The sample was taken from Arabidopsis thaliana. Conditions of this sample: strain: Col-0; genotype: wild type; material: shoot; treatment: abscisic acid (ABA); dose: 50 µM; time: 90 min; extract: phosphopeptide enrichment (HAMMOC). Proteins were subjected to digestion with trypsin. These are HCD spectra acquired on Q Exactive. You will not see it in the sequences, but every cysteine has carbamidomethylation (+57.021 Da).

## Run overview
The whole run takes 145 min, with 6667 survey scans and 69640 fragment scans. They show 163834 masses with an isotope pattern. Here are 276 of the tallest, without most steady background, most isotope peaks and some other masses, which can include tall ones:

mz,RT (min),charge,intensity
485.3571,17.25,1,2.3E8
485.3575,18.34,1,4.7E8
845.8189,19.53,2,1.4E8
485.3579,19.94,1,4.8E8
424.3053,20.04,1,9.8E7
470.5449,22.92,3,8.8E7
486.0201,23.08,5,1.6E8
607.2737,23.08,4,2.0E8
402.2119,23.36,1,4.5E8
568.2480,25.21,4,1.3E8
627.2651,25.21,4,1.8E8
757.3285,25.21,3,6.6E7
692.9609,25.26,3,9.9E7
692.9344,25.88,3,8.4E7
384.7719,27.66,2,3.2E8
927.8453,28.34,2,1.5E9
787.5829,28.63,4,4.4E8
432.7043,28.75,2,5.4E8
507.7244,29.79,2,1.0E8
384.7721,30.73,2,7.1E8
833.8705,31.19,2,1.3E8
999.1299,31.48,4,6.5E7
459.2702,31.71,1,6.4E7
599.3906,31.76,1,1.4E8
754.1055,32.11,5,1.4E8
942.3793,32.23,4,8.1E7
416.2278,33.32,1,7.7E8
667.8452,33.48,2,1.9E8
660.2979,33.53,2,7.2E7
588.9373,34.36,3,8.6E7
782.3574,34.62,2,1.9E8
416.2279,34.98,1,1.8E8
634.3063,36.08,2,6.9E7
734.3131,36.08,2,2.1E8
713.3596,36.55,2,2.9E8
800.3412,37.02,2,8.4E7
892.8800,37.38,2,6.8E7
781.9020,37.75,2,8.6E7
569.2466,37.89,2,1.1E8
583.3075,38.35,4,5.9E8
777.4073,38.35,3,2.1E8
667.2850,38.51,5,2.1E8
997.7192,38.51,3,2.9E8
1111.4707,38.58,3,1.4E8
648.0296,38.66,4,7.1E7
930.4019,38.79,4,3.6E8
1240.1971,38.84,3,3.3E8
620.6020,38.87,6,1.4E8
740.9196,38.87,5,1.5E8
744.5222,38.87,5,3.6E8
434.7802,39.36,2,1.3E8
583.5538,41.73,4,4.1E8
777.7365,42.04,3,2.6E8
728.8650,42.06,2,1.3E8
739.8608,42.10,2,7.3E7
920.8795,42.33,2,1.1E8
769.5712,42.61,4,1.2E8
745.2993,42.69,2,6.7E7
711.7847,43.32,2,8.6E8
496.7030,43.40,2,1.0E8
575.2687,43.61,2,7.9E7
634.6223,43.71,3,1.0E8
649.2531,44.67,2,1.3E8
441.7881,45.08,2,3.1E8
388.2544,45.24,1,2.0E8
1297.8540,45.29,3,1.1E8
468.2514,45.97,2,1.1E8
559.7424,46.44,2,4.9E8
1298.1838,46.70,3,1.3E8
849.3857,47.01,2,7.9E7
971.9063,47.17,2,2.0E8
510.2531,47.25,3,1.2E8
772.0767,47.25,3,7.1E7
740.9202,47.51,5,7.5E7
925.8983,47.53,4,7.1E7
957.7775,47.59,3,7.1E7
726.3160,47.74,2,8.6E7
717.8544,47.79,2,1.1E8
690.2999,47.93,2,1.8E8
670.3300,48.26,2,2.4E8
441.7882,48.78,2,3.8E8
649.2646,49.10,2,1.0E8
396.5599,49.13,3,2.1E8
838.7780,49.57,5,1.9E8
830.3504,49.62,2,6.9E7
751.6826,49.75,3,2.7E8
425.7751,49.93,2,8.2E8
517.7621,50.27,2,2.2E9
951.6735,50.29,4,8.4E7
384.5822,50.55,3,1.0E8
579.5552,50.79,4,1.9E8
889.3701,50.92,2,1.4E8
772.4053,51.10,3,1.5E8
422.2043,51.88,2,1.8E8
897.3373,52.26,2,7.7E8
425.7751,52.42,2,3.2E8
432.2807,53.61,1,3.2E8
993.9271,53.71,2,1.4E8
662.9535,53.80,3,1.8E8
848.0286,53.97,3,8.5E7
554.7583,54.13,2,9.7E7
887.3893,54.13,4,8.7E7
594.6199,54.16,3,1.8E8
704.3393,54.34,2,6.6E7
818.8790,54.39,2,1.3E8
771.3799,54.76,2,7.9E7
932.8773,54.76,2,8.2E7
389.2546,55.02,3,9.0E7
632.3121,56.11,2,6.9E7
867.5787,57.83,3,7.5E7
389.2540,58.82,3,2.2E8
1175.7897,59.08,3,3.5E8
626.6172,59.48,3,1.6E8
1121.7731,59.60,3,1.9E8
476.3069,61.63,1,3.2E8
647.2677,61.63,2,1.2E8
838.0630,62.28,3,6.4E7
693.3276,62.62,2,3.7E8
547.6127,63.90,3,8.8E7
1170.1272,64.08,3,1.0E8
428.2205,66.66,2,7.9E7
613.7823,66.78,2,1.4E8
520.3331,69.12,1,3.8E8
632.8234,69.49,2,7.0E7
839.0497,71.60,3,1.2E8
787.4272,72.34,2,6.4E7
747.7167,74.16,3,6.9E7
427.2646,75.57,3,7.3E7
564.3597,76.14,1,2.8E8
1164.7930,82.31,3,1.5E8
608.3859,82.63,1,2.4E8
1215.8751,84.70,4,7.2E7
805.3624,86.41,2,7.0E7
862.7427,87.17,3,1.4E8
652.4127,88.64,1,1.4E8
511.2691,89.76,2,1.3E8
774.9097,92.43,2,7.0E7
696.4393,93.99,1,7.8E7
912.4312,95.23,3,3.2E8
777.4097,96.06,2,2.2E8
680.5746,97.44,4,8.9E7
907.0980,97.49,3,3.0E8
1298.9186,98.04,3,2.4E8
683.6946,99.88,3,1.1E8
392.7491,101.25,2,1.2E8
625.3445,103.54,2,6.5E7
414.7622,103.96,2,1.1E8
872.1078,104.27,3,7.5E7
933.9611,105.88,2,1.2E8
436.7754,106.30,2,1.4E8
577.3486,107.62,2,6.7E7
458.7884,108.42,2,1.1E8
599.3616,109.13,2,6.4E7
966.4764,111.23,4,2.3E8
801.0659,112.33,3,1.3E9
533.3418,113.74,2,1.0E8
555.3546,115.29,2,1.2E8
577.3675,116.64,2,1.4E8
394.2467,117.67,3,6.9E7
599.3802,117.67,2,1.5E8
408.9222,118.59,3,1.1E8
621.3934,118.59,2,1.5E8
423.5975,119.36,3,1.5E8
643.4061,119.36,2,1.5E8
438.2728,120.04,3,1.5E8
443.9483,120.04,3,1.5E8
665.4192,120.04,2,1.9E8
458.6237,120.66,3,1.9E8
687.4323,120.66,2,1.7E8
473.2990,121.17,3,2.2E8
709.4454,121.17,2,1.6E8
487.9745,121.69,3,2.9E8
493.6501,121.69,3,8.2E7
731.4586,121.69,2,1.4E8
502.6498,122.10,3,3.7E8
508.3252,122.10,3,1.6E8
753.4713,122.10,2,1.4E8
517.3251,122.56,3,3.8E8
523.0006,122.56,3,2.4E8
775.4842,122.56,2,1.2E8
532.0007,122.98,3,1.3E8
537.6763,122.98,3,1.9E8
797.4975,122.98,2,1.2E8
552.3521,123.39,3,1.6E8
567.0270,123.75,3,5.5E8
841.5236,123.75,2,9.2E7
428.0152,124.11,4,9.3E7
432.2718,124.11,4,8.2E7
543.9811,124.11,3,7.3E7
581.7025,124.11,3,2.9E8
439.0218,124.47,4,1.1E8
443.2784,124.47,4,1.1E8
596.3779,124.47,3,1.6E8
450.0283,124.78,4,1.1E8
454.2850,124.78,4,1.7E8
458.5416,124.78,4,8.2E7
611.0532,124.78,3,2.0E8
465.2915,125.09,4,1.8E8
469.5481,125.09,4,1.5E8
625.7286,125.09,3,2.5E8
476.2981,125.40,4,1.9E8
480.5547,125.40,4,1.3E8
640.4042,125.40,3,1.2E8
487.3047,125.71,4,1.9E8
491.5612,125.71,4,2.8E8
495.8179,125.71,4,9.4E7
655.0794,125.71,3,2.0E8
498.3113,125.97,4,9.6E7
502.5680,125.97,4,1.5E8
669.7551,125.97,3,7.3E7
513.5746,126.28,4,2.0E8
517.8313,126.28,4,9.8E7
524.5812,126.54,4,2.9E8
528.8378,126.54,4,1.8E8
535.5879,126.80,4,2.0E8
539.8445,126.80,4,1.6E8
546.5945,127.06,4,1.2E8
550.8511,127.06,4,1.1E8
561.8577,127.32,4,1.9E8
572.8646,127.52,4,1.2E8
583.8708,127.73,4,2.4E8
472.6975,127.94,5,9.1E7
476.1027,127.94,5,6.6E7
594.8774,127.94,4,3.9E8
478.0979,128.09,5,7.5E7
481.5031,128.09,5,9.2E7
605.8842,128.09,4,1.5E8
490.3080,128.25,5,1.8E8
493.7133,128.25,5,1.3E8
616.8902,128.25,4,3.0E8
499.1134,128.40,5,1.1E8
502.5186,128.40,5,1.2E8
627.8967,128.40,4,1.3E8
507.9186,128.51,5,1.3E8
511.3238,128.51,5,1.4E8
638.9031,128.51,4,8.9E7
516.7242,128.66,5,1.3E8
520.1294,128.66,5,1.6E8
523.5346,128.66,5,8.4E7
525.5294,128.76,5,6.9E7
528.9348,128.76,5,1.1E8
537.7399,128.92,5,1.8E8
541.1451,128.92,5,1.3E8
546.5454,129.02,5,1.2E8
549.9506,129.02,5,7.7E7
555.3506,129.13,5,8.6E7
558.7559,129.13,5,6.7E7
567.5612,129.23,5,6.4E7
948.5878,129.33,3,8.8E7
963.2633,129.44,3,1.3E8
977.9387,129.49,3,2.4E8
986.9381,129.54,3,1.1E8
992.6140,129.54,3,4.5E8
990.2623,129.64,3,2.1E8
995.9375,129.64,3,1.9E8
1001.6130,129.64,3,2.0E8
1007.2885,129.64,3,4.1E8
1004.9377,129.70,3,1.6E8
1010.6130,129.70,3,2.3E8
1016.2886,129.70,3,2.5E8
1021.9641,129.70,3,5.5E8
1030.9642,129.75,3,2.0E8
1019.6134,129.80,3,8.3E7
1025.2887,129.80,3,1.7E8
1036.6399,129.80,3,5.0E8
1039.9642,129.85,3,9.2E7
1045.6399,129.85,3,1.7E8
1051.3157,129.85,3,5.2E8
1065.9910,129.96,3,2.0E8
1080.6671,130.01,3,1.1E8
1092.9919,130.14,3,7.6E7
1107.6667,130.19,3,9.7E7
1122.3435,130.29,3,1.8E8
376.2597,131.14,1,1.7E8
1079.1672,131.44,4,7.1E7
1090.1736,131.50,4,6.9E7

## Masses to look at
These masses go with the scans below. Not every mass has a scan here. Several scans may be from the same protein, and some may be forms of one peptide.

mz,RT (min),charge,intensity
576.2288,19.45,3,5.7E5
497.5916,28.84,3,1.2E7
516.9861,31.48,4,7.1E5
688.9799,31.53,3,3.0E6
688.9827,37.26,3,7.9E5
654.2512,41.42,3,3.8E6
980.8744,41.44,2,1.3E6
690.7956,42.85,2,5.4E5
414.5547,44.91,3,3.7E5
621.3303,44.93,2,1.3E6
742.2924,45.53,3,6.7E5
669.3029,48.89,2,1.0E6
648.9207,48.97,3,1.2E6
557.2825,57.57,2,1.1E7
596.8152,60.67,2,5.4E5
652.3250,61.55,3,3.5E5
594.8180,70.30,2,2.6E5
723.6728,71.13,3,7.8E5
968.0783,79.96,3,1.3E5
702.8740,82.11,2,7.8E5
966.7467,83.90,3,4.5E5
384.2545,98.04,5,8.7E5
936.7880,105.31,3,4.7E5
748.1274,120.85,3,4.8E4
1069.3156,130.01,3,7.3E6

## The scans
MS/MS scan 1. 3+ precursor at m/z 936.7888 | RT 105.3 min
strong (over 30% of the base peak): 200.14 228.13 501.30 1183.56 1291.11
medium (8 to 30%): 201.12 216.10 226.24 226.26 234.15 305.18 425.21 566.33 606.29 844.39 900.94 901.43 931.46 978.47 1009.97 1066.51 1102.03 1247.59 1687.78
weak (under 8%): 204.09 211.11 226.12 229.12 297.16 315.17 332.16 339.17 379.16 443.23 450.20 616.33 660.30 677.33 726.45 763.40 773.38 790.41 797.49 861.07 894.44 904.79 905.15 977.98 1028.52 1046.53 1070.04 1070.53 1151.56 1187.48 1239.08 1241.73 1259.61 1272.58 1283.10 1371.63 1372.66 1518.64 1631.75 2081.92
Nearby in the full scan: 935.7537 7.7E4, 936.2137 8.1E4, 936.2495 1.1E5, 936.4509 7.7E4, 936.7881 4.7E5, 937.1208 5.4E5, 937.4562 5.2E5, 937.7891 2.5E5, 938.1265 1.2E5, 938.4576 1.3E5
Hits:
1. NISQYAIM[Oxidation]AIGMQVEDHQFDPVASK [confident, 99%]
From: Glutathione S-transferase F2 (GSTF2, P46422)
Peak labels: 200.14 [a2], 228.13 [b2], 1291.11 [y23 2+], 501.30 [y5], 1183.56 [y21 2+], 1102.03 [y20 2+], 1066.51 [y19 2+], 1009.97 [y18 2+], 844.39 [y15 2+], 216.10 [int(SQ)], 1687.78 [y15], 305.18 [y3], 606.29 [b5], 901.43 [y16 2+ M+1], 425.21 [b4-H2O], 900.94 [y16 2+], 201.12 [int(IS)], 234.15 [y2], 1247.59 [y22 2+], 1239.08 [y22-NH3 2+], 677.33 [b6], 332.16 [int(AIM[Oxidation])], 443.23 [b4], 379.16 [int(SQY)], 1272.58 [y11], 1070.53 [y20-CH4SO 2+ M+1], 1028.52 [y9], 861.07 [y23 3+], 315.17 [b3], 450.20 [int(SQYA)], 1151.56 [y21-CH4SO 2+], 297.16 [b3-H2O], 790.41 [b7], 211.11 [b2-NH3], 660.30 [b6-NH3], 229.12 [int(VE)], 616.33 [y6], 773.38 [b7-NH3], 763.40 [y7], 1070.04 [y20-CH4SO 2+]

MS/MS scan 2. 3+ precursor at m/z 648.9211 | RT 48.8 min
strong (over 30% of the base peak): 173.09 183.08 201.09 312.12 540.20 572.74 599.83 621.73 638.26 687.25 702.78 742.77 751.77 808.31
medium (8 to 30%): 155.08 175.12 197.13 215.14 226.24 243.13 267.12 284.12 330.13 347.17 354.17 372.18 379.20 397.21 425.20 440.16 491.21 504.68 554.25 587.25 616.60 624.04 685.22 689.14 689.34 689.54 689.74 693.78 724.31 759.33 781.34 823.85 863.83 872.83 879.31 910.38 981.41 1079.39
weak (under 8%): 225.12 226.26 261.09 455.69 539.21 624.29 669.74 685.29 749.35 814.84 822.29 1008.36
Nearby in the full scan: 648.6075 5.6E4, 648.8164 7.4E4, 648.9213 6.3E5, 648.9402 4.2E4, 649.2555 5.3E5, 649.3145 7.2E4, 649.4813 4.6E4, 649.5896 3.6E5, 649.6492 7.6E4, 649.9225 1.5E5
Hits:
1. EAELEMYAEGHGNS[Phospho]GDR [confident, 99%]
From: Protein BRASSINOSTEROID INSENSITIVE 1 (BRI1, O22476)
Peak labels: 687.25 [y12 2+], 751.77 [y13 2+], 621.73 [y11 2+], 808.31 [y14 2+], 638.26 [y12-H3PO4 2+], 702.78 [y13-H3PO4 2+], 312.12 [b3-H2O], 572.74 [y11-H3PO4 2+], 540.20 [y10 2+], 173.09 [a2], 183.08 [b2-H2O], 742.77 [y13-H2O 2+], 201.09 [b2], 425.20 [b4-H2O], 243.13 [int(EL)], 330.13 [b3], 759.33 [y14-H3PO4 2+], 554.25 [b5-H2O], 872.83 [y15 2+], 175.12 [y1], 491.21 [y10-H3PO4 2+], 215.14 [int(EL-CO)], 587.25 [y6-H3PO4], 781.34 [y8-H3PO4], 440.16 [y8 2+], 347.17 [y3], 823.85 [y15-H3PO4 2+], 879.31 [y8], 981.41 [y10-H3PO4], 910.38 [y9-H3PO4], 354.17 [int(ELE-H2O)], 504.68 [y9 2+], 1079.39 [y10], 724.31 [y7-H3PO4], 372.18 [int(ELE)], 863.83 [y15-H2O 2+], 455.69 [y9-H3PO4 2+], 539.21 [y14 3+], 261.09 [int(EM)], 822.29 [y7], 225.12 [int(EL-H2O)], 1008.36 [y9], 685.29 [b6-H2O]

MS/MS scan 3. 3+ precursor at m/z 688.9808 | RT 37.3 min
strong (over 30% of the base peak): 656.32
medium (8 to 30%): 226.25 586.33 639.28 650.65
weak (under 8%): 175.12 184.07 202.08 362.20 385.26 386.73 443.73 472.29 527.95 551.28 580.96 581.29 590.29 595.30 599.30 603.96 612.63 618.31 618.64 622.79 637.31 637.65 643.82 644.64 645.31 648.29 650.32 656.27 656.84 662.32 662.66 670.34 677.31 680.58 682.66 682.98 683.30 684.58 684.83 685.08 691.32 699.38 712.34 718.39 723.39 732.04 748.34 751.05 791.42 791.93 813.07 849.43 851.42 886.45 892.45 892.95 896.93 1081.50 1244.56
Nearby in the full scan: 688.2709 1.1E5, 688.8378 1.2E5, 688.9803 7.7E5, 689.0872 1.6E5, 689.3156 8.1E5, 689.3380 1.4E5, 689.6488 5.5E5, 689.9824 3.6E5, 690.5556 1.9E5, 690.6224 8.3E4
Hits:
1. GGS[Phospho]SDNRPISQYHNSPLR [leaning, 65%]
2. GGSS[Phospho]DNRPISQYHNSPLR [doubtful, 30%]
From: Probable receptor-like protein kinase At2g23200 (At2g23200, O22187)
Peak labels for the first candidate: 656.32 [prec-H3PO4 3+], 586.33 [y5], 723.39 [y6], 362.20 [y6 2+], 175.12 [y1], 595.30 [y15 3+], 472.29 [y4], 683.30 [prec-NH3 3+], 1244.56 [b12-H3PO4], 886.45 [y7], 691.32 [b13-H3PO4 2+], 1081.50 [b11-H3PO4], 202.08 [int(NS)], 791.93 [y13 2+ M+1], 443.73 [y7 2+], 682.98 [prec-H2O 3+], 656.27 [b7-H3PO4], 892.95 [y15 2+ M+1], 599.30 [y10-NH3 2+], 184.07 [b3-H3PO4], 791.42 [y13 2+], 748.34 [b14-H3PO4 2+], 896.93 [b17-H3PO4 2+], 551.28 [y9 2+], 892.45 [y15 2+], 385.26 [y3], 622.79 [b12-H3PO4 2+]

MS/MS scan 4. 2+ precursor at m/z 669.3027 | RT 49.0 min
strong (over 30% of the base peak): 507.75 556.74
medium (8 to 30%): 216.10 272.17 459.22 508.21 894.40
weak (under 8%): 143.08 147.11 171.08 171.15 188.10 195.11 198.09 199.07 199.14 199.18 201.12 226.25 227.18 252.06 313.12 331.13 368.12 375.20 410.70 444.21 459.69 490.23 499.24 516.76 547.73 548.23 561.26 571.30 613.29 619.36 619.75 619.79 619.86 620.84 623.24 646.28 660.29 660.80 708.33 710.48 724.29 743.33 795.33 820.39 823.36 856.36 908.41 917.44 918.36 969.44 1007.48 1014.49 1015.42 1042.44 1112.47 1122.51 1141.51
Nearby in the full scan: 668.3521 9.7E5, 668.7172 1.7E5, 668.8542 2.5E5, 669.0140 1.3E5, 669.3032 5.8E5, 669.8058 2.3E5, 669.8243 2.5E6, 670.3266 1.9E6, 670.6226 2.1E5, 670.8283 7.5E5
Hits:
1. NTDLADFADNNK [confident, 99%]
From: Cellulose synthase-like protein D3 (CSLD3, Q9M9M4)
Peak labels: 216.10 [b2], 894.40 [y8], 823.36 [y7], 1122.51 [y10], 331.13 [b3], 188.10 [a2], 708.33 [y6], 1007.48 [y9], 660.80 [prec-H2O 2+ M+1], 561.26 [y5], 660.29 [prec-H2O 2+], 490.23 [y4], 444.21 [b4], 375.20 [y3], 313.12 [b3-H2O], 147.11 [y1], 199.07 [b2-NH3], 198.09 [b2-H2O]

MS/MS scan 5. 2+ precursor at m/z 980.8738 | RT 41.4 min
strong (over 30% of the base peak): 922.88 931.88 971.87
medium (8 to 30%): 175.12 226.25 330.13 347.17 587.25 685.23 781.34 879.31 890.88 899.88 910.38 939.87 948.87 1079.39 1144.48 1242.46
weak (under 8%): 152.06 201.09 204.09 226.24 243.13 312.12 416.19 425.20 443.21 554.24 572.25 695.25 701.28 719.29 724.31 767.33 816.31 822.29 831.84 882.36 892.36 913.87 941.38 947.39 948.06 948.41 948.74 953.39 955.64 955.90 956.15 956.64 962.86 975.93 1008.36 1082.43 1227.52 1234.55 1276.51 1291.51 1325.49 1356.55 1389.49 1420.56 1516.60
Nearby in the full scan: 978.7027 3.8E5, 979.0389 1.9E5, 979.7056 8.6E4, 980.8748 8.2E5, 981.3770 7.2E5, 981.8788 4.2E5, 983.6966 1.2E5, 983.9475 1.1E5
Compared with scan 2, the neutral mass is about 15.99 Da heavier. The peaks in common include that scan's b2, b3, y1, y3, y7, y8, y9 and y10. Moved by the same mass, divided by the ion's charge: that scan's y12 2+ to 695.25, y14 2+ to 816.31.
Hits:
1. EAELEM[Oxidation]YAEGHGNS[Phospho]GDR [confident, 99%]
From: Protein BRASSINOSTEROID INSENSITIVE 1 (BRI1, O22476)
Peak labels: 931.88 [prec-H3PO4 2+], 971.87 [prec-H2O 2+], 948.87 [prec-CH4SO 2+], 879.31 [y8], 175.12 [y1], 685.23 [y6], 330.13 [b3], 347.17 [y3], 781.34 [y8-H3PO4], 1079.39 [y10], 1144.48 [y11-H3PO4], 910.38 [y9-H3PO4], 1242.46 [y11], 587.25 [y6-H3PO4], 1008.36 [y9], 312.12 [b3-H2O], 767.33 [y14-H3PO4 2+], 701.28 [b6-H2O], 1276.51 [b11], 554.24 [b5-H2O], 816.31 [y14 2+], 1291.51 [y12-H3PO4], 882.36 [b7], 243.13 [int(EL)], 1389.49 [y12], 1420.56 [y13-H3PO4], 724.31 [y7-H3PO4], 719.29 [b6], 953.39 [b8], 443.21 [b4], 1516.60 [b14-H3PO4], 201.09 [b2], 831.84 [y15-H3PO4 2+], 1082.43 [b9], 425.20 [b4-H2O], 822.29 [y7], 416.19 [y4-H3PO4], 572.25 [b5], 695.25 [y12 2+], 1325.49 [y12-CH4SO]

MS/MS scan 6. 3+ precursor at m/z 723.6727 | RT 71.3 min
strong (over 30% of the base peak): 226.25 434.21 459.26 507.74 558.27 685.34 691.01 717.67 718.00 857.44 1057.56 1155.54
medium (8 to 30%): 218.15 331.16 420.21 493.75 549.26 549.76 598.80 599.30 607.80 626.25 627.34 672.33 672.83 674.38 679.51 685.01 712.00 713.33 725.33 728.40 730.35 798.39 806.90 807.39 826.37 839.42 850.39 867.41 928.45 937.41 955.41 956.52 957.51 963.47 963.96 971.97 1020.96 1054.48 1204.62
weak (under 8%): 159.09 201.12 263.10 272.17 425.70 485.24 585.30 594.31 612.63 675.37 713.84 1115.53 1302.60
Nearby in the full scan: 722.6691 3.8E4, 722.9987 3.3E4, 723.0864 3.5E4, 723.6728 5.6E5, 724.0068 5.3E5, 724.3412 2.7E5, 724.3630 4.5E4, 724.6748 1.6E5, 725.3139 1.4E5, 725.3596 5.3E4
Hits:
1. KSDVWNHFTVETVS[Phospho]PGSAK [confident, 99%]
From: F18B13.11 protein (F19K16.1, Q9S7T4)
Peak labels: 691.01 [prec-H3PO4 3+], 459.26 [y5], 718.00 [prec-NH3 3+], 434.21 [b7 2+], 717.67 [prec-H2O 3+], 558.27 [b9 2+], 507.74 [b8 2+], 1057.56 [y11-H3PO4], 857.44 [y9-H3PO4], 1155.54 [y11], 607.80 [b10 2+], 971.97 [y18-H3PO4 2+], 867.41 [b7], 672.83 [b11 2+ M+1], 807.39 [b14-H3PO4 2+ M+1], 549.76 [b9-NH3 2+], 549.26 [b9-H2O 2+], 1054.48 [y10], 1020.96 [y18 2+], 672.33 [b11 2+], 806.90 [b14-H3PO4 2+], 955.41 [y9], 599.30 [b10-H2O 2+ M+1], 728.40 [y8-H3PO4], 626.25 [y6], 598.80 [b10-H2O 2+], 826.37 [y8], 730.35 [b6], 218.15 [y2], 627.34 [y7-H3PO4], 937.41 [y9-H2O], 928.45 [y17-H3PO4 2+], 713.33 [b6-NH3], 725.33 [y7], 1204.62 [y12-H3PO4], 839.42 [a7], 331.16 [b3], 850.39 [b7-NH3], 713.84 [b12-H2O 2+], 201.12 [y2-NH3], 425.70 [b7-NH3 2+], 159.09 [Imm-W], 1302.60 [y12], 1115.53 [b9]

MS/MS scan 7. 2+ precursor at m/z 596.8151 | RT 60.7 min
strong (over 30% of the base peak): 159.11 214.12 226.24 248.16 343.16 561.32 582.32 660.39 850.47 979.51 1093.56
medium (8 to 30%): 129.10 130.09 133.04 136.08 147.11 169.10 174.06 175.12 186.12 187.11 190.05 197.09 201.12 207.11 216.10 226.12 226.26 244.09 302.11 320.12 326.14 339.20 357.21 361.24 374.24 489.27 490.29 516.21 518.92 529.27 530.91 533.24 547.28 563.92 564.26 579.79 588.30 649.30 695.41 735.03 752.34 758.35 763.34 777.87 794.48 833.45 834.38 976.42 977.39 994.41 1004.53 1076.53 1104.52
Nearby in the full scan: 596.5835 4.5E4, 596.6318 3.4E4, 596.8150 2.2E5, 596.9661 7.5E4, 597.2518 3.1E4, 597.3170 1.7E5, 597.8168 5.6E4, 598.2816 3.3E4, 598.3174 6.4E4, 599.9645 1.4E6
Hits:
1. VNEW[Trp->Kynurenin]VAEITK [fairly confident, 90%]
From: Glutathione S-transferase F2 (GSTF2, P46422) (or a close relative)
Peak labels: 979.51 [y8], 214.12 [b2], 561.32 [y5], 850.47 [y7], 660.39 [y6], 1093.56 [y9], 343.16 [b3], 248.16 [y2], 197.09 [b2-NH3], 129.10 [y1-H2O], 588.30 [prec-NH3 2+], 244.09 [int(NE)], 361.24 [y3], 147.11 [y1], 490.29 [y4], 533.24 [b4], 186.12 [a2], 547.28 [y9 2+], 516.21 [b4-NH3], 216.10 [int(NE-CO)], 326.14 [b3-NH3], 302.11 [int(EW[Trp->Kynurenin]-H2O)], 833.45 [y7-NH3], 1076.53 [y9-NH3], 320.12 [int(EW[Trp->Kynurenin])], 130.09 [y1-NH3]

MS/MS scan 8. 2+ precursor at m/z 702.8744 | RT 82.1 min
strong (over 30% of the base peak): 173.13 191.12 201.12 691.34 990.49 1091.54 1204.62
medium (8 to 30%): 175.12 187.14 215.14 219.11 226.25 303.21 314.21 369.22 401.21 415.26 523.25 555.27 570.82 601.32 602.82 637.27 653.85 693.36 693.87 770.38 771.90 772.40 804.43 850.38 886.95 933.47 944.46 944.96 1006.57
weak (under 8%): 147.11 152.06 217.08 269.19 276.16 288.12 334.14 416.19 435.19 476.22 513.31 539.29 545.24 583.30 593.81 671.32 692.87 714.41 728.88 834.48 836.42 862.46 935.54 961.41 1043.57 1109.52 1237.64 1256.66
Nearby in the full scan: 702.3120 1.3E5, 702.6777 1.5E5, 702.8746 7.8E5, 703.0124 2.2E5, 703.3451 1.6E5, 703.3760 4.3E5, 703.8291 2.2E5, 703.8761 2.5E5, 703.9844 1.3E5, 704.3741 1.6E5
Hits: unidentified

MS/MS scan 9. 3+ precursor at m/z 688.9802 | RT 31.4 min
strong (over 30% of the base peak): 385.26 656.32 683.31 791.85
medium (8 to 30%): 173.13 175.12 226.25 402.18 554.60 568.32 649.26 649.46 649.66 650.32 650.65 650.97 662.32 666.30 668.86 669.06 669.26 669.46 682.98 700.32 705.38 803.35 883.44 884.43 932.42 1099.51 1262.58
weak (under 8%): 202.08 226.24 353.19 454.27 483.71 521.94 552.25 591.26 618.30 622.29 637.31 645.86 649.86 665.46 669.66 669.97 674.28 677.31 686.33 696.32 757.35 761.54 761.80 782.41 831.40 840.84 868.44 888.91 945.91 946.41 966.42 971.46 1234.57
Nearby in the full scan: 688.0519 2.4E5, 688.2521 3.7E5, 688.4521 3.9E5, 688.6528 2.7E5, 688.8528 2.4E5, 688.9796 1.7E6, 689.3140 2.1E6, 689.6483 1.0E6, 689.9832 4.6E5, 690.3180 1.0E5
Hits:
1. GGSSDNRPISQYHNS[Phospho]PLR [confident, 99%]
From: Probable receptor-like protein kinase At2g23200 (At2g23200, O22187)
Peak labels: 656.32 [prec-H3PO4 3+], 683.31 [prec-NH3 3+], 385.26 [y3], 791.85 [b15-H3PO4 2+], 682.98 [prec-H2O 3+], 175.12 [y1], 568.32 [y5-H3PO4], 649.26 [y5-NH3], 1262.58 [b12], 1099.51 [b11], 803.35 [y6], 402.18 [y6 2+], 666.30 [y5], 932.42 [y15 2+], 884.43 [b9], 700.32 [b13 2+], 705.38 [y6-H3PO4], 883.44 [y15-H3PO4 2+], 757.35 [b14 2+], 669.97 [y17 3+], 483.71 [y7 2+], 868.44 [y7-H3PO4], 946.41 [b17 2+ M+1], 202.08 [b3], 966.42 [y7], 674.28 [b7], 454.27 [y4-H3PO4], 353.19 [y6-H3PO4 2+], 840.84 [b15 2+], 696.32 [y11 2+], 971.46 [b10], 831.40 [y13 2+], 591.26 [y9 2+], 888.91 [y14 2+], 945.91 [b17 2+], 552.25 [y4], 782.41 [y13-H3PO4 2+]

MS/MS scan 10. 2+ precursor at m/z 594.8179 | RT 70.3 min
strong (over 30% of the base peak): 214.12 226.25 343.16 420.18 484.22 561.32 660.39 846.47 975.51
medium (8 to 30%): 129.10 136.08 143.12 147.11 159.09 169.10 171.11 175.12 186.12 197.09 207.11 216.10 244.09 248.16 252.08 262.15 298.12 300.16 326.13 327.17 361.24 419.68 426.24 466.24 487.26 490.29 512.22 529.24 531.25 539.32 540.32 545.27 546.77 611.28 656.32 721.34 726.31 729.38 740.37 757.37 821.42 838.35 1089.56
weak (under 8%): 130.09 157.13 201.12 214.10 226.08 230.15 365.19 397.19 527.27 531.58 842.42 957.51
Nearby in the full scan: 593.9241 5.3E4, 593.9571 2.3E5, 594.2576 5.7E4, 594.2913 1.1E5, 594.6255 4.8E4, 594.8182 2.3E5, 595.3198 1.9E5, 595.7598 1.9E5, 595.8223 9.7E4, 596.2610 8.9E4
Compared with scan 7, the neutral mass is about 3.99 Da lighter. Recurring here: scan 7's b2, b3, y1, y2, y3, y4, y5 and y6. Moved by the same mass: that scan's b4 to 529.24, y7 to 846.47, y8 to 975.51, y9 to 1089.56.
Hits:
1. VNEWVAEITK [confident, 99%]
From: Glutathione S-transferase F2 (GSTF2, P46422) (or a close relative)
Peak labels: 660.39 [y6], 846.47 [y7], 561.32 [y5], 214.12 [b2], 975.51 [y8], 343.16 [b3], 1089.56 [y9], 244.09 [int(NE)], 197.09 [b2-NH3], 129.10 [y1-H2O], 143.12 [int(VA-CO)], 248.16 [y2], 361.24 [y3], 171.11 [int(VA)], 147.11 [y1], 512.22 [b4-NH3], 186.12 [a2], 326.13 [b3-NH3], 300.16 [int(VAE)], 216.10 [int(NE-CO)], 159.09 [Imm-W], 529.24 [b4], 490.29 [y4], 611.28 [b5-NH3], 957.51 [y8-H2O], 230.15 [y2-H2O], 130.09 [y1-NH3], 226.08 [int(NE-H2O)]

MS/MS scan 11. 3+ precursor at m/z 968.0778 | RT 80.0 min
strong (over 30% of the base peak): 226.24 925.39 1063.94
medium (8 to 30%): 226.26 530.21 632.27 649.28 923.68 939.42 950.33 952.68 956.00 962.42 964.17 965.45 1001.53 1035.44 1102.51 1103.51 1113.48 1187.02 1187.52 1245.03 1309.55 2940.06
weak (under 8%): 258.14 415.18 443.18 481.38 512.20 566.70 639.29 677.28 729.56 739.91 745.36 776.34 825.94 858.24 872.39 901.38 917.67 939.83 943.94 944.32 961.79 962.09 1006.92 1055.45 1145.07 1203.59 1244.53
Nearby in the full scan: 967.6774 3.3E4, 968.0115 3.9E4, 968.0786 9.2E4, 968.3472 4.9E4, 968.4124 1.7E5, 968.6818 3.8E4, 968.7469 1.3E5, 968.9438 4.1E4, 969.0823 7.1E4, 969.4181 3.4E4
Hits:
1. SPTEDFVGGYPSDEEW[Trp->Kynurenin]HGYINNNDR [doubtful, 35%]
From: ATP-dependent 6-phosphofructokinase 5, chloroplastic (PFK5, Q8VYN6), if the peptide is right
Peak labels: 1063.94 [y18 2+], 925.39 [y15 2+], 1113.48 [y19 2+], 965.45 [y8], 1245.03 [y21 2+ M+1], 1187.52 [y20 2+ M+1], 1035.44 [y17 2+], 962.42 [prec-NH3 3+], 530.21 [b5], 632.27 [y5], 1103.51 [y9 M+1], 649.28 [a6], 1187.02 [y20 2+], 1102.51 [y9], 776.34 [b7], 1055.45 [y18-NH3 2+], 677.28 [b6], 512.20 [b5-H2O], 1244.53 [y21 2+], 443.18 [int(PTED)], 1006.92 [y16 2+], 745.36 [y6], 962.09 [prec-H2O 3+], 415.18 [b4], 872.39 [b9-H2O], 258.14 [a3]

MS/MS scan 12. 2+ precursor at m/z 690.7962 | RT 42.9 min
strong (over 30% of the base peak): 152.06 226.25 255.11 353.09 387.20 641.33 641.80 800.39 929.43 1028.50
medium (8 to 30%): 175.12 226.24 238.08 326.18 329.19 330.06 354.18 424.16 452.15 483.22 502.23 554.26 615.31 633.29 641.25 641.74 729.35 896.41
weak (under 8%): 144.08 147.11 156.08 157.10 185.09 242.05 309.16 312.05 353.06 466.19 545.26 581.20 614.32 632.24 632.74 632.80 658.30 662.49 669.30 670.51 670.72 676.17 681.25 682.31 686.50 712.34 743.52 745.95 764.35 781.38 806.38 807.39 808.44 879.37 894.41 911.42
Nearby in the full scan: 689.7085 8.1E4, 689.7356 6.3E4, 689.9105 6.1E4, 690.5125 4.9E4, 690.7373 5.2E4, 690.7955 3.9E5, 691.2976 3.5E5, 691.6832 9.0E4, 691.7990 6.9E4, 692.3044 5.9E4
Hits:
1. S[Phospho]GQVEANLDPDR [confident, 99%]
From: Myosin-1 (VIII-1, Q9LHE9)
Peak labels: 641.80 [prec-H3PO4 2+], 929.43 [y8], 387.20 [y3], 1028.50 [y9], 255.11 [b3-H3PO4], 800.39 [y7], 353.09 [b3], 502.23 [y4], 175.12 [y1], 729.35 [y6], 483.22 [b5-H3PO4], 615.31 [y5], 354.18 [b4-H3PO4], 424.16 [a4], 452.15 [b4], 554.26 [b6-H3PO4], 896.41 [b9-H3PO4], 781.38 [b8-H3PO4], 879.37 [b8], 581.20 [b5], 911.42 [y8-H2O]

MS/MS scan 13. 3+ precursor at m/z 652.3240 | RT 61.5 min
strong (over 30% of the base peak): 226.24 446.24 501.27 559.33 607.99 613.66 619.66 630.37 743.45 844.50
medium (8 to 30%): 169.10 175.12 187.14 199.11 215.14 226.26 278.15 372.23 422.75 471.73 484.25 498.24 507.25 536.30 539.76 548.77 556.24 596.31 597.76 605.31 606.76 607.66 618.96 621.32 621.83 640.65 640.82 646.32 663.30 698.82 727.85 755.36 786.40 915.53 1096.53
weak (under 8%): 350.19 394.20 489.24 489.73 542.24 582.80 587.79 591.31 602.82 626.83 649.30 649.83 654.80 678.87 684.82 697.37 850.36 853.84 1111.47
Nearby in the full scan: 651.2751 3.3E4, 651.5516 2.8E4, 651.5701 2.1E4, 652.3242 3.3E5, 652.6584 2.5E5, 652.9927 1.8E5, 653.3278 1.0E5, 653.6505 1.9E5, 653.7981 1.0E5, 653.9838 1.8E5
Hits:
1. KKEDPTSS[Phospho]SATLALPAMK [tentative, 60%]
2. KKEDPTSSS[Phospho]ATLALPAMK [doubtful, 35%]
From: Probable transcription factor At1g61730 (At1g61730, Q9SYA9)
Peak labels for the first candidate: 630.37 [y6], 446.24 [y4], 743.45 [y7], 844.50 [y8], 559.33 [y5], 619.66 [prec-H3PO4 3+], 501.27 [b4], 646.32 [prec-H2O 3+], 663.30 [b12 2+], 507.25 [b10-H3PO4 2+], 597.76 [b11-H2O 2+], 556.24 [b10 2+], 484.25 [b4-NH3], 606.76 [b11 2+], 215.14 [int(TL)], 698.82 [b13 2+], 278.15 [y2], 471.73 [b9-H3PO4 2+], 727.85 [y14 2+], 169.10 [int(PA)], 915.53 [y9], 786.40 [b7], 372.23 [y7 2+], 187.14 [int(TL-CO)], 536.30 [y11-H3PO4 2+], 755.36 [b14 2+], 199.11 [int(PT)], 422.75 [y8 2+], 350.19 [b6 2+], 654.80 [b12-NH3 2+], 649.83 [b13-H3PO4 2+], 678.87 [y14-H3PO4 2+], 1111.47 [b10]

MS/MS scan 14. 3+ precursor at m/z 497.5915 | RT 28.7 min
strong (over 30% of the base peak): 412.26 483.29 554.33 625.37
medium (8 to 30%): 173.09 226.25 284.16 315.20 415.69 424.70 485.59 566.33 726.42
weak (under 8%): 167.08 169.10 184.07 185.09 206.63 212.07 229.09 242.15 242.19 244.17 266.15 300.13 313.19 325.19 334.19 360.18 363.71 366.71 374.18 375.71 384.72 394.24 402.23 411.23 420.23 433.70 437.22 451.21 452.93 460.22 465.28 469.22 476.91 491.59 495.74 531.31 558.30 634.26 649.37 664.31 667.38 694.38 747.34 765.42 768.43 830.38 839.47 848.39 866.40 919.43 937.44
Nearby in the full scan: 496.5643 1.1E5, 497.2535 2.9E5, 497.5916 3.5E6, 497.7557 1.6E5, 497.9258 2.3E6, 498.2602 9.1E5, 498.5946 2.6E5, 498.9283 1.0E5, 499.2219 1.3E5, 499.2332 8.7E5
Hits:
1. IKS[Phospho]PSATTAAAPPAK [leaning, 80%]
2. IKSPS[Phospho]ATTAAAPPAK [doubtful, 20%]
From: Probable transcription factor At1g61730 (At1g61730, Q9SYA9)
Peak labels for the first candidate: 412.26 [y4], 554.33 [y6], 625.37 [y7], 483.29 [y5], 424.70 [b8-H2O 2+], 726.42 [y8], 315.20 [y3], 173.09 [int(AT)], 566.33 [b6-H3PO4], 206.63 [y4 2+], 460.22 [b9-H2O 2+], 848.39 [b8-H2O], 394.24 [y4-H2O], 667.38 [b7-H3PO4], 242.19 [b2], 747.34 [b7-H2O], 363.71 [y8 2+], 169.10 [int(AP)], 266.15 [int(APP)], 491.59 [prec-H2O 3+], 420.23 [b9-H3PO4 2+], 469.22 [b9 2+], 374.18 [b7-H2O 2+], 185.09 [int(PS)], 866.40 [b8], 664.31 [b6], 313.19 [y7 2+], 937.44 [b9], 768.43 [b8-H3PO4], 495.74 [b10-H2O 2+], 384.72 [b8-H3PO4 2+], 919.43 [b9-H2O], 839.47 [b9-H3PO4], 242.15 [y5 2+], 334.19 [b7-H3PO4 2+], 167.08 [int(PS-H2O)], 433.70 [b8 2+]

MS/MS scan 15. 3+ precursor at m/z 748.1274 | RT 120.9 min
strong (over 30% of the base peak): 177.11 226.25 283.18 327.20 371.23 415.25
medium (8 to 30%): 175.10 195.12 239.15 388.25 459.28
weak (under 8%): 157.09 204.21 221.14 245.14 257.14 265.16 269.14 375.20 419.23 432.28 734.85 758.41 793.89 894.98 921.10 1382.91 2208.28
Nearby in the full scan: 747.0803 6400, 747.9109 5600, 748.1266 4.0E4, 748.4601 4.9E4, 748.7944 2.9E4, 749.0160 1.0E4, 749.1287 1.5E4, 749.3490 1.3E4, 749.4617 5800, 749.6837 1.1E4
Hits: unidentified

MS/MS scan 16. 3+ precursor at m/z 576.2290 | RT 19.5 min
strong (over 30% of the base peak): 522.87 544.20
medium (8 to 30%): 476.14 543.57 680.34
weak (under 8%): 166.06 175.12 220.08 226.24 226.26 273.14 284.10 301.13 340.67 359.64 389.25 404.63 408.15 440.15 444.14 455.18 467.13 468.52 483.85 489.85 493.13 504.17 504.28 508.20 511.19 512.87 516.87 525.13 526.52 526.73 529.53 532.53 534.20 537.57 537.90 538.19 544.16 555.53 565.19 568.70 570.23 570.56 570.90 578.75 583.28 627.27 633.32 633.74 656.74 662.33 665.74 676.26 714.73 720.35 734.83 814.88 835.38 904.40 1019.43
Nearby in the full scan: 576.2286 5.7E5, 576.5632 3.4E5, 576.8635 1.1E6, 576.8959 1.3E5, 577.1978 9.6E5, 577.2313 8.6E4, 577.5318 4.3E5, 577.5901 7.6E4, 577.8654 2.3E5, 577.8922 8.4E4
Hits:
1. CSKPHDS[Phospho]DSEDTLR [fairly confident, 90%]
From: PHD finger family protein (At3g08020, Q0WKW1)
Peak labels: 543.57 [prec-H3PO4 3+], 570.56 [prec-NH3 3+], 570.23 [prec-H2O 3+], 175.12 [y1], 720.35 [y6], 627.27 [y11-H3PO4 2+], 676.26 [y11 2+], 504.28 [y4], 389.25 [y3], 633.32 [y5], 504.17 [b8 2+], 904.40 [y8-H3PO4], 835.38 [y7], 734.83 [y13-H3PO4 2+], 1019.43 [y9-H3PO4], 455.18 [b8-H3PO4 2+], 578.75 [y10-H3PO4 2+], 220.08 [a2]

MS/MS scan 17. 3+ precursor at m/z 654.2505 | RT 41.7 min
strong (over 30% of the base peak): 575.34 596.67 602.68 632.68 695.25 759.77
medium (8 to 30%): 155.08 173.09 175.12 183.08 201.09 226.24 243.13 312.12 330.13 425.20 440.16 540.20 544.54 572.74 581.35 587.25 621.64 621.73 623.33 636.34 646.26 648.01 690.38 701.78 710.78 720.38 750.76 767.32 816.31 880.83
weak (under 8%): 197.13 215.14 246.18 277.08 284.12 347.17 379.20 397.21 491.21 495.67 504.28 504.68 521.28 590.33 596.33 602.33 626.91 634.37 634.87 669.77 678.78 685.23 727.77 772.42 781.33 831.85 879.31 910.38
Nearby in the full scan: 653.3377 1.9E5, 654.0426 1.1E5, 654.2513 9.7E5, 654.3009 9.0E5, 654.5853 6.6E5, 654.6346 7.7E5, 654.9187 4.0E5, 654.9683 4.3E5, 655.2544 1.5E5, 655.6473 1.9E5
Same neutral mass as scan 5, in a different charge state and at about the same time. The peaks in common include that scan's b2, b3, y1, y3, y6, y8, y12 2+ and y14 2+.
Hits:
1. EAELEM[Oxidation]YAEGHGNS[Phospho]GDR [confident, 99%]
From: Protein BRASSINOSTEROID INSENSITIVE 1 (BRI1, O22476)
Peak labels: 759.77 [y13 2+], 695.25 [y12 2+], 173.09 [a2], 816.31 [y14 2+], 621.73 [y11 2+], 750.76 [y13-H2O 2+], 710.78 [y13-H3PO4 2+], 312.12 [b3-H2O], 183.08 [b2-H2O], 201.09 [b2], 646.26 [y12-H3PO4 2+], 540.20 [y10 2+], 330.13 [b3], 572.74 [y11-H3PO4 2+], 767.32 [y14-H3PO4 2+], 880.83 [y15 2+], 544.54 [y14 3+], 440.16 [y8 2+], 243.13 [int(EL)], 425.20 [b4-H2O], 175.12 [y1], 587.25 [y6-H3PO4], 215.14 [int(EL-CO)], 781.33 [y8-H3PO4], 347.17 [y3], 879.31 [y8], 685.23 [y6], 910.38 [y9-H3PO4], 504.68 [y9 2+], 831.85 [y15-H3PO4 2+], 727.77 [y13-CH4SO 2+], 491.21 [y10-H3PO4 2+], 495.67 [y9-H2O 2+], 277.08 [int(EM[Oxidation])]

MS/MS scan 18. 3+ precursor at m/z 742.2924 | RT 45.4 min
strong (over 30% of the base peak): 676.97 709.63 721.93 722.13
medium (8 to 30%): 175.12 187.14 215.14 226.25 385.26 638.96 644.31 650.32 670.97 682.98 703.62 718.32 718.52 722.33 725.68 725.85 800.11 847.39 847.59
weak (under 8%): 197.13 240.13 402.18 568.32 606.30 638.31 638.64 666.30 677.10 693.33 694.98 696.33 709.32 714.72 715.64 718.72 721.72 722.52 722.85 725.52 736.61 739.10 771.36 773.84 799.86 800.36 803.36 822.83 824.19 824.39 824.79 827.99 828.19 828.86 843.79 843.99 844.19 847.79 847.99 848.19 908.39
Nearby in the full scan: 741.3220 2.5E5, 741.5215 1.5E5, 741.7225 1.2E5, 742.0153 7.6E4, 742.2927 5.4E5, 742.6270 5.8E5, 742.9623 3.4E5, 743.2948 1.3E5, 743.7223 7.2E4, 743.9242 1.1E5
Hits:
1. GGS[Phospho]S[Phospho]DNRPISQYHNS[Phospho]PLR [doubtful, 30%]
2. GGSS[Phospho]DNRPIS[Phospho]QYHNS[Phospho]PLR [doubtful, 15%]
3. GGS[Phospho]SDNRPIS[Phospho]QYHNS[Phospho]PLR [doubtful, 5%]
From: Probable receptor-like protein kinase At2g23200 (At2g23200, O22187), if the peptide is right
Peak labels for the first candidate: 709.63 [prec-H3PO4 3+], 385.26 [y3], 175.12 [y1], 696.33 [y11 2+], 402.18 [y6 2+], 666.30 [y5], 736.61 [prec-NH3 3+], 803.36 [y6], 568.32 [y5-H3PO4]

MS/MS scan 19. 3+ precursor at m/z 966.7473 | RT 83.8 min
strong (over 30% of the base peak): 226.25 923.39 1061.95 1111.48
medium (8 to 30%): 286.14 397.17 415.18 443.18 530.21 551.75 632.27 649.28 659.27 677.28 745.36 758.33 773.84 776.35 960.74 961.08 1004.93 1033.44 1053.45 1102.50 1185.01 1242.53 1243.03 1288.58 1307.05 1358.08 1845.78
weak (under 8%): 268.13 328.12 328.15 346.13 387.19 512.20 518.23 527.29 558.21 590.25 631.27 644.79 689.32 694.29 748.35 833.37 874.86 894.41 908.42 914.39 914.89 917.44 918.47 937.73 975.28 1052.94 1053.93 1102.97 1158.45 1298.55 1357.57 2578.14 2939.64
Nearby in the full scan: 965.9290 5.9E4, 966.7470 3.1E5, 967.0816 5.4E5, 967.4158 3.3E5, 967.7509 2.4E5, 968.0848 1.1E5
Hits:
1. SPTEDFVGGYPSDEEWHGYINNNDR [confident, 99%]
From: ATP-dependent 6-phosphofructokinase 5, chloroplastic (PFK5, Q8VYN6)
Peak labels: 1061.95 [y18 2+], 923.39 [y15 2+], 1111.48 [y19 2+], 1243.03 [y21 2+ M+1], 1102.50 [y9], 530.21 [b5], 776.35 [b7], 961.08 [prec-H2O 3+ M+1], 677.28 [b6], 1033.44 [y17 2+], 1358.08 [y23 2+ M+1], 1053.45 [b10], 1185.01 [y20 2+], 1242.53 [y21 2+], 1004.93 [y16 2+], 659.27 [b6-H2O], 632.27 [y5], 758.33 [b7-H2O], 443.18 [int(PTED)], 415.18 [b4], 960.74 [prec-H2O 3+], 745.36 [y6], 1288.58 [y10], 1307.05 [y22 2+], 649.28 [a6], 551.75 [y9 2+], 397.17 [b4-H2O], 1845.78 [y15], 773.84 [y12 2+], 286.14 [b3], 937.73 [y24 3+], 908.42 [y7], 1357.57 [y23 2+], 833.37 [b8], 268.13 [b3-H2O], 748.35 [a7], 328.15 [int(PTE)], 346.13 [int(TED)], 590.25 [int(PTEDF)], 914.89 [y15-NH3 2+], 558.21 [int(PSDEE)], 512.20 [b5-H2O], 1102.97 [y19-NH3 2+], 1052.94 [y18-H2O 2+], 689.32 [int(PTEDFV)], 874.86 [y14 2+], 387.19 [a4], 644.79 [y10 2+], 328.12 [int(TED-H2O)], 914.39 [y15-H2O 2+], 518.23 [y4]

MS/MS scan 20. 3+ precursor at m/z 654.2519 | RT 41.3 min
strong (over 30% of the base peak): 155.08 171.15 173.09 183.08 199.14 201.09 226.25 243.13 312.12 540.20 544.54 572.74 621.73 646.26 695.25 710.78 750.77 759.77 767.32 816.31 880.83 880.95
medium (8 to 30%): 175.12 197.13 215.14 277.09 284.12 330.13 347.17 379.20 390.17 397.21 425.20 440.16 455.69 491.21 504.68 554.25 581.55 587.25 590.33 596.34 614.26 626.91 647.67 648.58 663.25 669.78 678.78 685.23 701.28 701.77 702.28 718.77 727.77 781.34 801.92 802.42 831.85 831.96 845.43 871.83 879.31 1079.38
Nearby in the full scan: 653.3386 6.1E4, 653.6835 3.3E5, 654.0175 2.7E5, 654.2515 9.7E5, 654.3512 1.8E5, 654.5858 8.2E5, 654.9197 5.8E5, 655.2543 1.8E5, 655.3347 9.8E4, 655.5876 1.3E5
Same neutral mass as scan 5, at another charge and at about the same time. Shared peaks include scan 5's b3, y1, y3, y6, y8, y10, y12 2+ and y14 2+.
Hits:
1. EAELEM[Oxidation]YAEGHGNS[Phospho]GDR [confident, 99%]
From: Protein BRASSINOSTEROID INSENSITIVE 1 (BRI1, O22476)
Peak labels: 759.77 [y13 2+], 695.25 [y12 2+], 621.73 [y11 2+], 816.31 [y14 2+], 540.20 [y10 2+], 312.12 [b3-H2O], 750.77 [y13-H2O 2+], 183.08 [b2-H2O], 646.26 [y12-H3PO4 2+], 173.09 [a2], 710.78 [y13-H3PO4 2+], 201.09 [b2], 544.54 [y14 3+], 880.83 [y15 2+], 572.74 [y11-H3PO4 2+], 243.13 [int(EL)], 767.32 [y14-H3PO4 2+], 440.16 [y8 2+], 831.85 [y15-H3PO4 2+], 425.20 [b4-H2O], 330.13 [b3], 175.12 [y1], 587.25 [y6-H3PO4], 648.58 [prec-NH3 3+], 685.23 [y6], 879.31 [y8], 554.25 [b5-H2O], 491.21 [y10-H3PO4 2+], 347.17 [y3], 215.14 [int(EL-CO)], 781.34 [y8-H3PO4], 727.77 [y13-CH4SO 2+], 504.68 [y9 2+], 871.83 [y15-H2O 2+], 277.09 [int(EM[Oxidation])], 455.69 [y9-H3PO4 2+], 1079.38 [y10], 701.28 [b6-H2O], 663.25 [y12-CH4SO 2+], 390.17 [int(LEM[Oxidation])]

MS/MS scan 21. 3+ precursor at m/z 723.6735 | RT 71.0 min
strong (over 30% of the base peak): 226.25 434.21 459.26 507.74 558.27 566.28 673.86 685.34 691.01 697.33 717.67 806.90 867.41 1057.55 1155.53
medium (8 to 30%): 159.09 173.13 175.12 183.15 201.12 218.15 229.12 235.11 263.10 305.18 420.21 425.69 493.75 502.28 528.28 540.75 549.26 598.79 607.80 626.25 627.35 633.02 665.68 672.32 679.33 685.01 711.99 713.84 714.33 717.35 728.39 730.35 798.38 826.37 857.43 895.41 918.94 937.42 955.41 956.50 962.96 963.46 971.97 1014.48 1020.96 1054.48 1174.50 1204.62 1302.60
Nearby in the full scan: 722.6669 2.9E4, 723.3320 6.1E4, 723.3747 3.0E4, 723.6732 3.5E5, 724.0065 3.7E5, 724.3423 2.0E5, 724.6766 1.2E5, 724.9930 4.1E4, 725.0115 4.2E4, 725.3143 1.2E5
The same precursor as scan 6 and at about the same time. The peaks in common include scan 6's y5, y6, y8, y9, y10, y11, y12 and y18 2+.
Hits:
1. KSDVWNHFTVETVS[Phospho]PGSAK [confident, 99%]
From: F18B13.11 protein (F19K16.1, Q9S7T4)
Peak labels: 691.01 [prec-H3PO4 3+], 459.26 [y5], 717.67 [prec-H2O 3+], 558.27 [b9 2+], 434.21 [b7 2+], 507.74 [b8 2+], 867.41 [b7], 1057.55 [y11-H3PO4], 1155.53 [y11], 806.90 [b14-H3PO4 2+], 672.32 [b11 2+], 971.97 [y18-H3PO4 2+], 857.43 [y9-H3PO4], 955.41 [y9], 549.26 [b9-H2O 2+], 728.39 [y8-H3PO4], 627.35 [y7-H3PO4], 826.37 [y8], 598.79 [b10-H2O 2+], 607.80 [b10 2+], 1054.48 [y10], 1020.96 [y18 2+], 956.50 [y10-H3PO4], 626.25 [y6], 218.15 [y2], 714.33 [b12-NH3 2+], 963.46 [b18-H3PO4 2+ M+1], 528.28 [y6-H3PO4], 229.12 [int(VE)], 713.84 [b12-H2O 2+], 305.18 [y3], 159.09 [Imm-W], 201.12 [y2-NH3], 425.69 [b7-NH3 2+], 730.35 [b6], 1204.62 [y12-H3PO4], 962.96 [b18-H3PO4 2+], 1014.48 [b8], 1302.60 [y12]

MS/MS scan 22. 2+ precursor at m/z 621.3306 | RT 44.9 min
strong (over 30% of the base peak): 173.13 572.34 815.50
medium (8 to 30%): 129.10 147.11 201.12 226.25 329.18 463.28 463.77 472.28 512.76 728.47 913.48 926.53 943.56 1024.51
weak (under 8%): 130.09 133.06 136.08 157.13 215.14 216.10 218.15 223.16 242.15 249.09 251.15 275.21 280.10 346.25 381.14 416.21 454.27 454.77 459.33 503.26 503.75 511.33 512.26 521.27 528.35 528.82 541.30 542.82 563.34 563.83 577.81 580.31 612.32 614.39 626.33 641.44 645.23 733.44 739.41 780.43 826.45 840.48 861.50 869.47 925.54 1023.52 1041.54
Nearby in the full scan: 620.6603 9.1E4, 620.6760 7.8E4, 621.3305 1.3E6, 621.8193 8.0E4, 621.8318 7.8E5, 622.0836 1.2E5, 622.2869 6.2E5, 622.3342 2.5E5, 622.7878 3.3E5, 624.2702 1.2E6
Hits:
1. SLQSSLS[Phospho]IAKK [confident, 99%]
From: Myosin-1 (VIII-1, Q9LHE9) (or a close relative)
Peak labels: 572.34 [prec-H3PO4 2+], 173.13 [a2], 815.50 [y8-H3PO4], 512.76 [y9-NH3 2+], 201.12 [b2], 913.48 [y8], 943.56 [y9-H3PO4], 129.10 [y1-H2O], 472.28 [y9-H3PO4 2+], 728.47 [y7-H3PO4], 1024.51 [y9-NH3], 147.11 [y1], 329.18 [b3], 512.26 [y9-H2O 2+], 346.25 [y3], 641.44 [y6-H3PO4], 275.21 [y2], 612.32 [prec-H2O 2+], 826.45 [y7], 626.33 [y5], 528.35 [y5-H3PO4], 216.10 [int(QS)], 1041.54 [y9], 130.09 [y1-NH3], 521.27 [y9 2+], 459.33 [y4], 1023.52 [y9-H2O], 416.21 [b4], 739.41 [y6], 528.82 [y10-H3PO4 2+], 242.15 [int(LQ)], 577.81 [y10 2+], 869.47 [b9-H3PO4]

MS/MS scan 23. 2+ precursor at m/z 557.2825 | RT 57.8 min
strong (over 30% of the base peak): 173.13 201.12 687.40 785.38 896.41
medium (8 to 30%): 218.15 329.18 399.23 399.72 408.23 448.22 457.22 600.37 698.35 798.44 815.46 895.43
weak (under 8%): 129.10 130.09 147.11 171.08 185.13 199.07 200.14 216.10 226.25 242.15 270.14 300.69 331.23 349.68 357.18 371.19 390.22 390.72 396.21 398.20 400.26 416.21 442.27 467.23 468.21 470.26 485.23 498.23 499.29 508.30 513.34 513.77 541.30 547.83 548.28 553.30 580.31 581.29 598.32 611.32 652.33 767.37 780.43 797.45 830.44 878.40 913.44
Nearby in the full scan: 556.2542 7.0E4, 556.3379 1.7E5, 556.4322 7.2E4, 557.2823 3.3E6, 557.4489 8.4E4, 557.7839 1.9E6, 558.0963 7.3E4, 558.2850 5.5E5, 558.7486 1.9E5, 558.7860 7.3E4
Against scan 22, the neutral mass is about 128.10 Da lighter. Recurring here: scan 22's b2, b3, b4 and y1. Moved by the same mass: scan 22's y3 to 218.15 (y2 here), y4 to 331.23 (y3 here), y5 to 498.23 (y4 here), y6 to 611.32 (y5 here), y7 to 698.35 (y6 here).
Hits:
1. SLQSSLS[Phospho]IAK [confident, 99%]
From: Myosin-1 (VIII-1, Q9LHE9) (or a close relative)
Peak labels: 173.13 [a2], 201.12 [b2], 687.40 [y7-H3PO4], 785.38 [y7], 896.41 [b8], 798.44 [b8-H3PO4], 457.22 [y8 2+], 815.46 [y8-H3PO4], 448.22 [y8-H2O 2+], 329.18 [b3], 218.15 [y2], 600.37 [y6-H3PO4], 408.23 [y8-H3PO4 2+], 698.35 [y6], 895.43 [y8-H2O], 147.11 [y1], 513.34 [y5-H3PO4], 498.23 [y4], 400.26 [y4-H3PO4], 913.44 [y8], 129.10 [y1-H2O], 331.23 [y3], 242.15 [int(LQ)], 216.10 [int(QS)], 878.40 [b8-H2O], 416.21 [b4], 548.28 [prec-H2O 2+], 767.37 [y7-H2O], 611.32 [y5], 130.09 [y1-NH3], 513.77 [y9 2+], 300.69 [y6-H3PO4 2+], 185.13 [int(IA)], 485.23 [b5-H2O], 398.20 [b4-H2O], 349.68 [y6 2+], 598.32 [b6-H2O], 200.14 [y2-H2O]

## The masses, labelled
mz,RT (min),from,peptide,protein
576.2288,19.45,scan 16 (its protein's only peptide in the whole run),CSKPHDS[Phospho]DSEDTLR,PHD finger family protein (Q0WKW1) (rests on one peptide)
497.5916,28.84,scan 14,IKS[Phospho]PSATTAAAPPAK (site uncertain),At1g61730
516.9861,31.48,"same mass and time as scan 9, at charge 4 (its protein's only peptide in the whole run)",GGSSDNRPISQYHNS[Phospho]PLR,At2g23200 (rests on one peptide)
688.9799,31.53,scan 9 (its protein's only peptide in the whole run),GGSSDNRPISQYHNS[Phospho]PLR,At2g23200 (rests on one peptide)
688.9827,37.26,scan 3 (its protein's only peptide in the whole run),GGS[Phospho]SDNRPISQYHNSPLR (site uncertain),At2g23200 (rests on one peptide)
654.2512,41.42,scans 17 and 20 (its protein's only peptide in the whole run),EAELEM[Oxidation]YAEGHGNS[Phospho]GDR,BRI1 (rests on one peptide)
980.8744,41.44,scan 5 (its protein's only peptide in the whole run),EAELEM[Oxidation]YAEGHGNS[Phospho]GDR,BRI1 (rests on one peptide)
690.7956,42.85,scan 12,S[Phospho]GQVEANLDPDR,VIII-1
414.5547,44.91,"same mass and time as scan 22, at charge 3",SLQSSLS[Phospho]IAKK,VIII-1 (or a close relative)
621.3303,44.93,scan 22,SLQSSLS[Phospho]IAKK,VIII-1 (or a close relative)
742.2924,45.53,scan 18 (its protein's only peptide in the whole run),GGS[Phospho]S[Phospho]DNRPISQYHNS[Phospho]PLR (only a guess),"At2g23200, if the peptide is right (rests on one peptide)"
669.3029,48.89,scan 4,NTDLADFADNNK,CSLD3
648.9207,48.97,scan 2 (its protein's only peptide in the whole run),EAELEMYAEGHGNS[Phospho]GDR,BRI1 (rests on one peptide)
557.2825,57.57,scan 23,SLQSSLS[Phospho]IAK,VIII-1 (or a close relative)
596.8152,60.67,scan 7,VNEW[Trp->Kynurenin]VAEITK,GSTF2 (or a close relative)
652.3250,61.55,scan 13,KKEDPTSS[Phospho]SATLALPAMK (site uncertain),At1g61730
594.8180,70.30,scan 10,VNEWVAEITK,GSTF2 (or a close relative)
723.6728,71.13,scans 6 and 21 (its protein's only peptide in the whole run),KSDVWNHFTVETVS[Phospho]PGSAK,F19K16.1 (rests on one peptide)
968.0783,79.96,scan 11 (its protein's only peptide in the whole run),SPTEDFVGGYPSDEEW[Trp->Kynurenin]HGYINNNDR (only a guess),"PFK5, if the peptide is right (rests on one peptide)"
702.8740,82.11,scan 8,not assigned,-
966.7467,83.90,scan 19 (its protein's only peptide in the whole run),SPTEDFVGGYPSDEEWHGYINNNDR,PFK5 (rests on one peptide)
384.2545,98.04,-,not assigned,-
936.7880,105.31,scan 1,NISQYAIM[Oxidation]AIGMQVEDHQFDPVASK,GSTF2
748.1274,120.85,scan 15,not assigned,-
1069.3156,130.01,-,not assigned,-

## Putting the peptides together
- Scans 1, 7 and 10: 2 peptides of Glutathione S-transferase F2 (GSTF2, P46422). These scans cover residues 93-117 and 195-204 of its 212 residues. 1 of the peptides could also come from a close relative.
- Scans 12, 22 and 23: 3 peptides of Myosin-1 (VIII-1, Q9LHE9). These scans cover residues 1012-1022 and 1100-1111 of its 1166 residues. 2 of the peptides could also come from a close relative.
- Scans 13 and 14: 2 peptides of Probable transcription factor At1g61730 (At1g61730, Q9SYA9). These scans cover residues 47-61 and 106-123 of its 376 residues.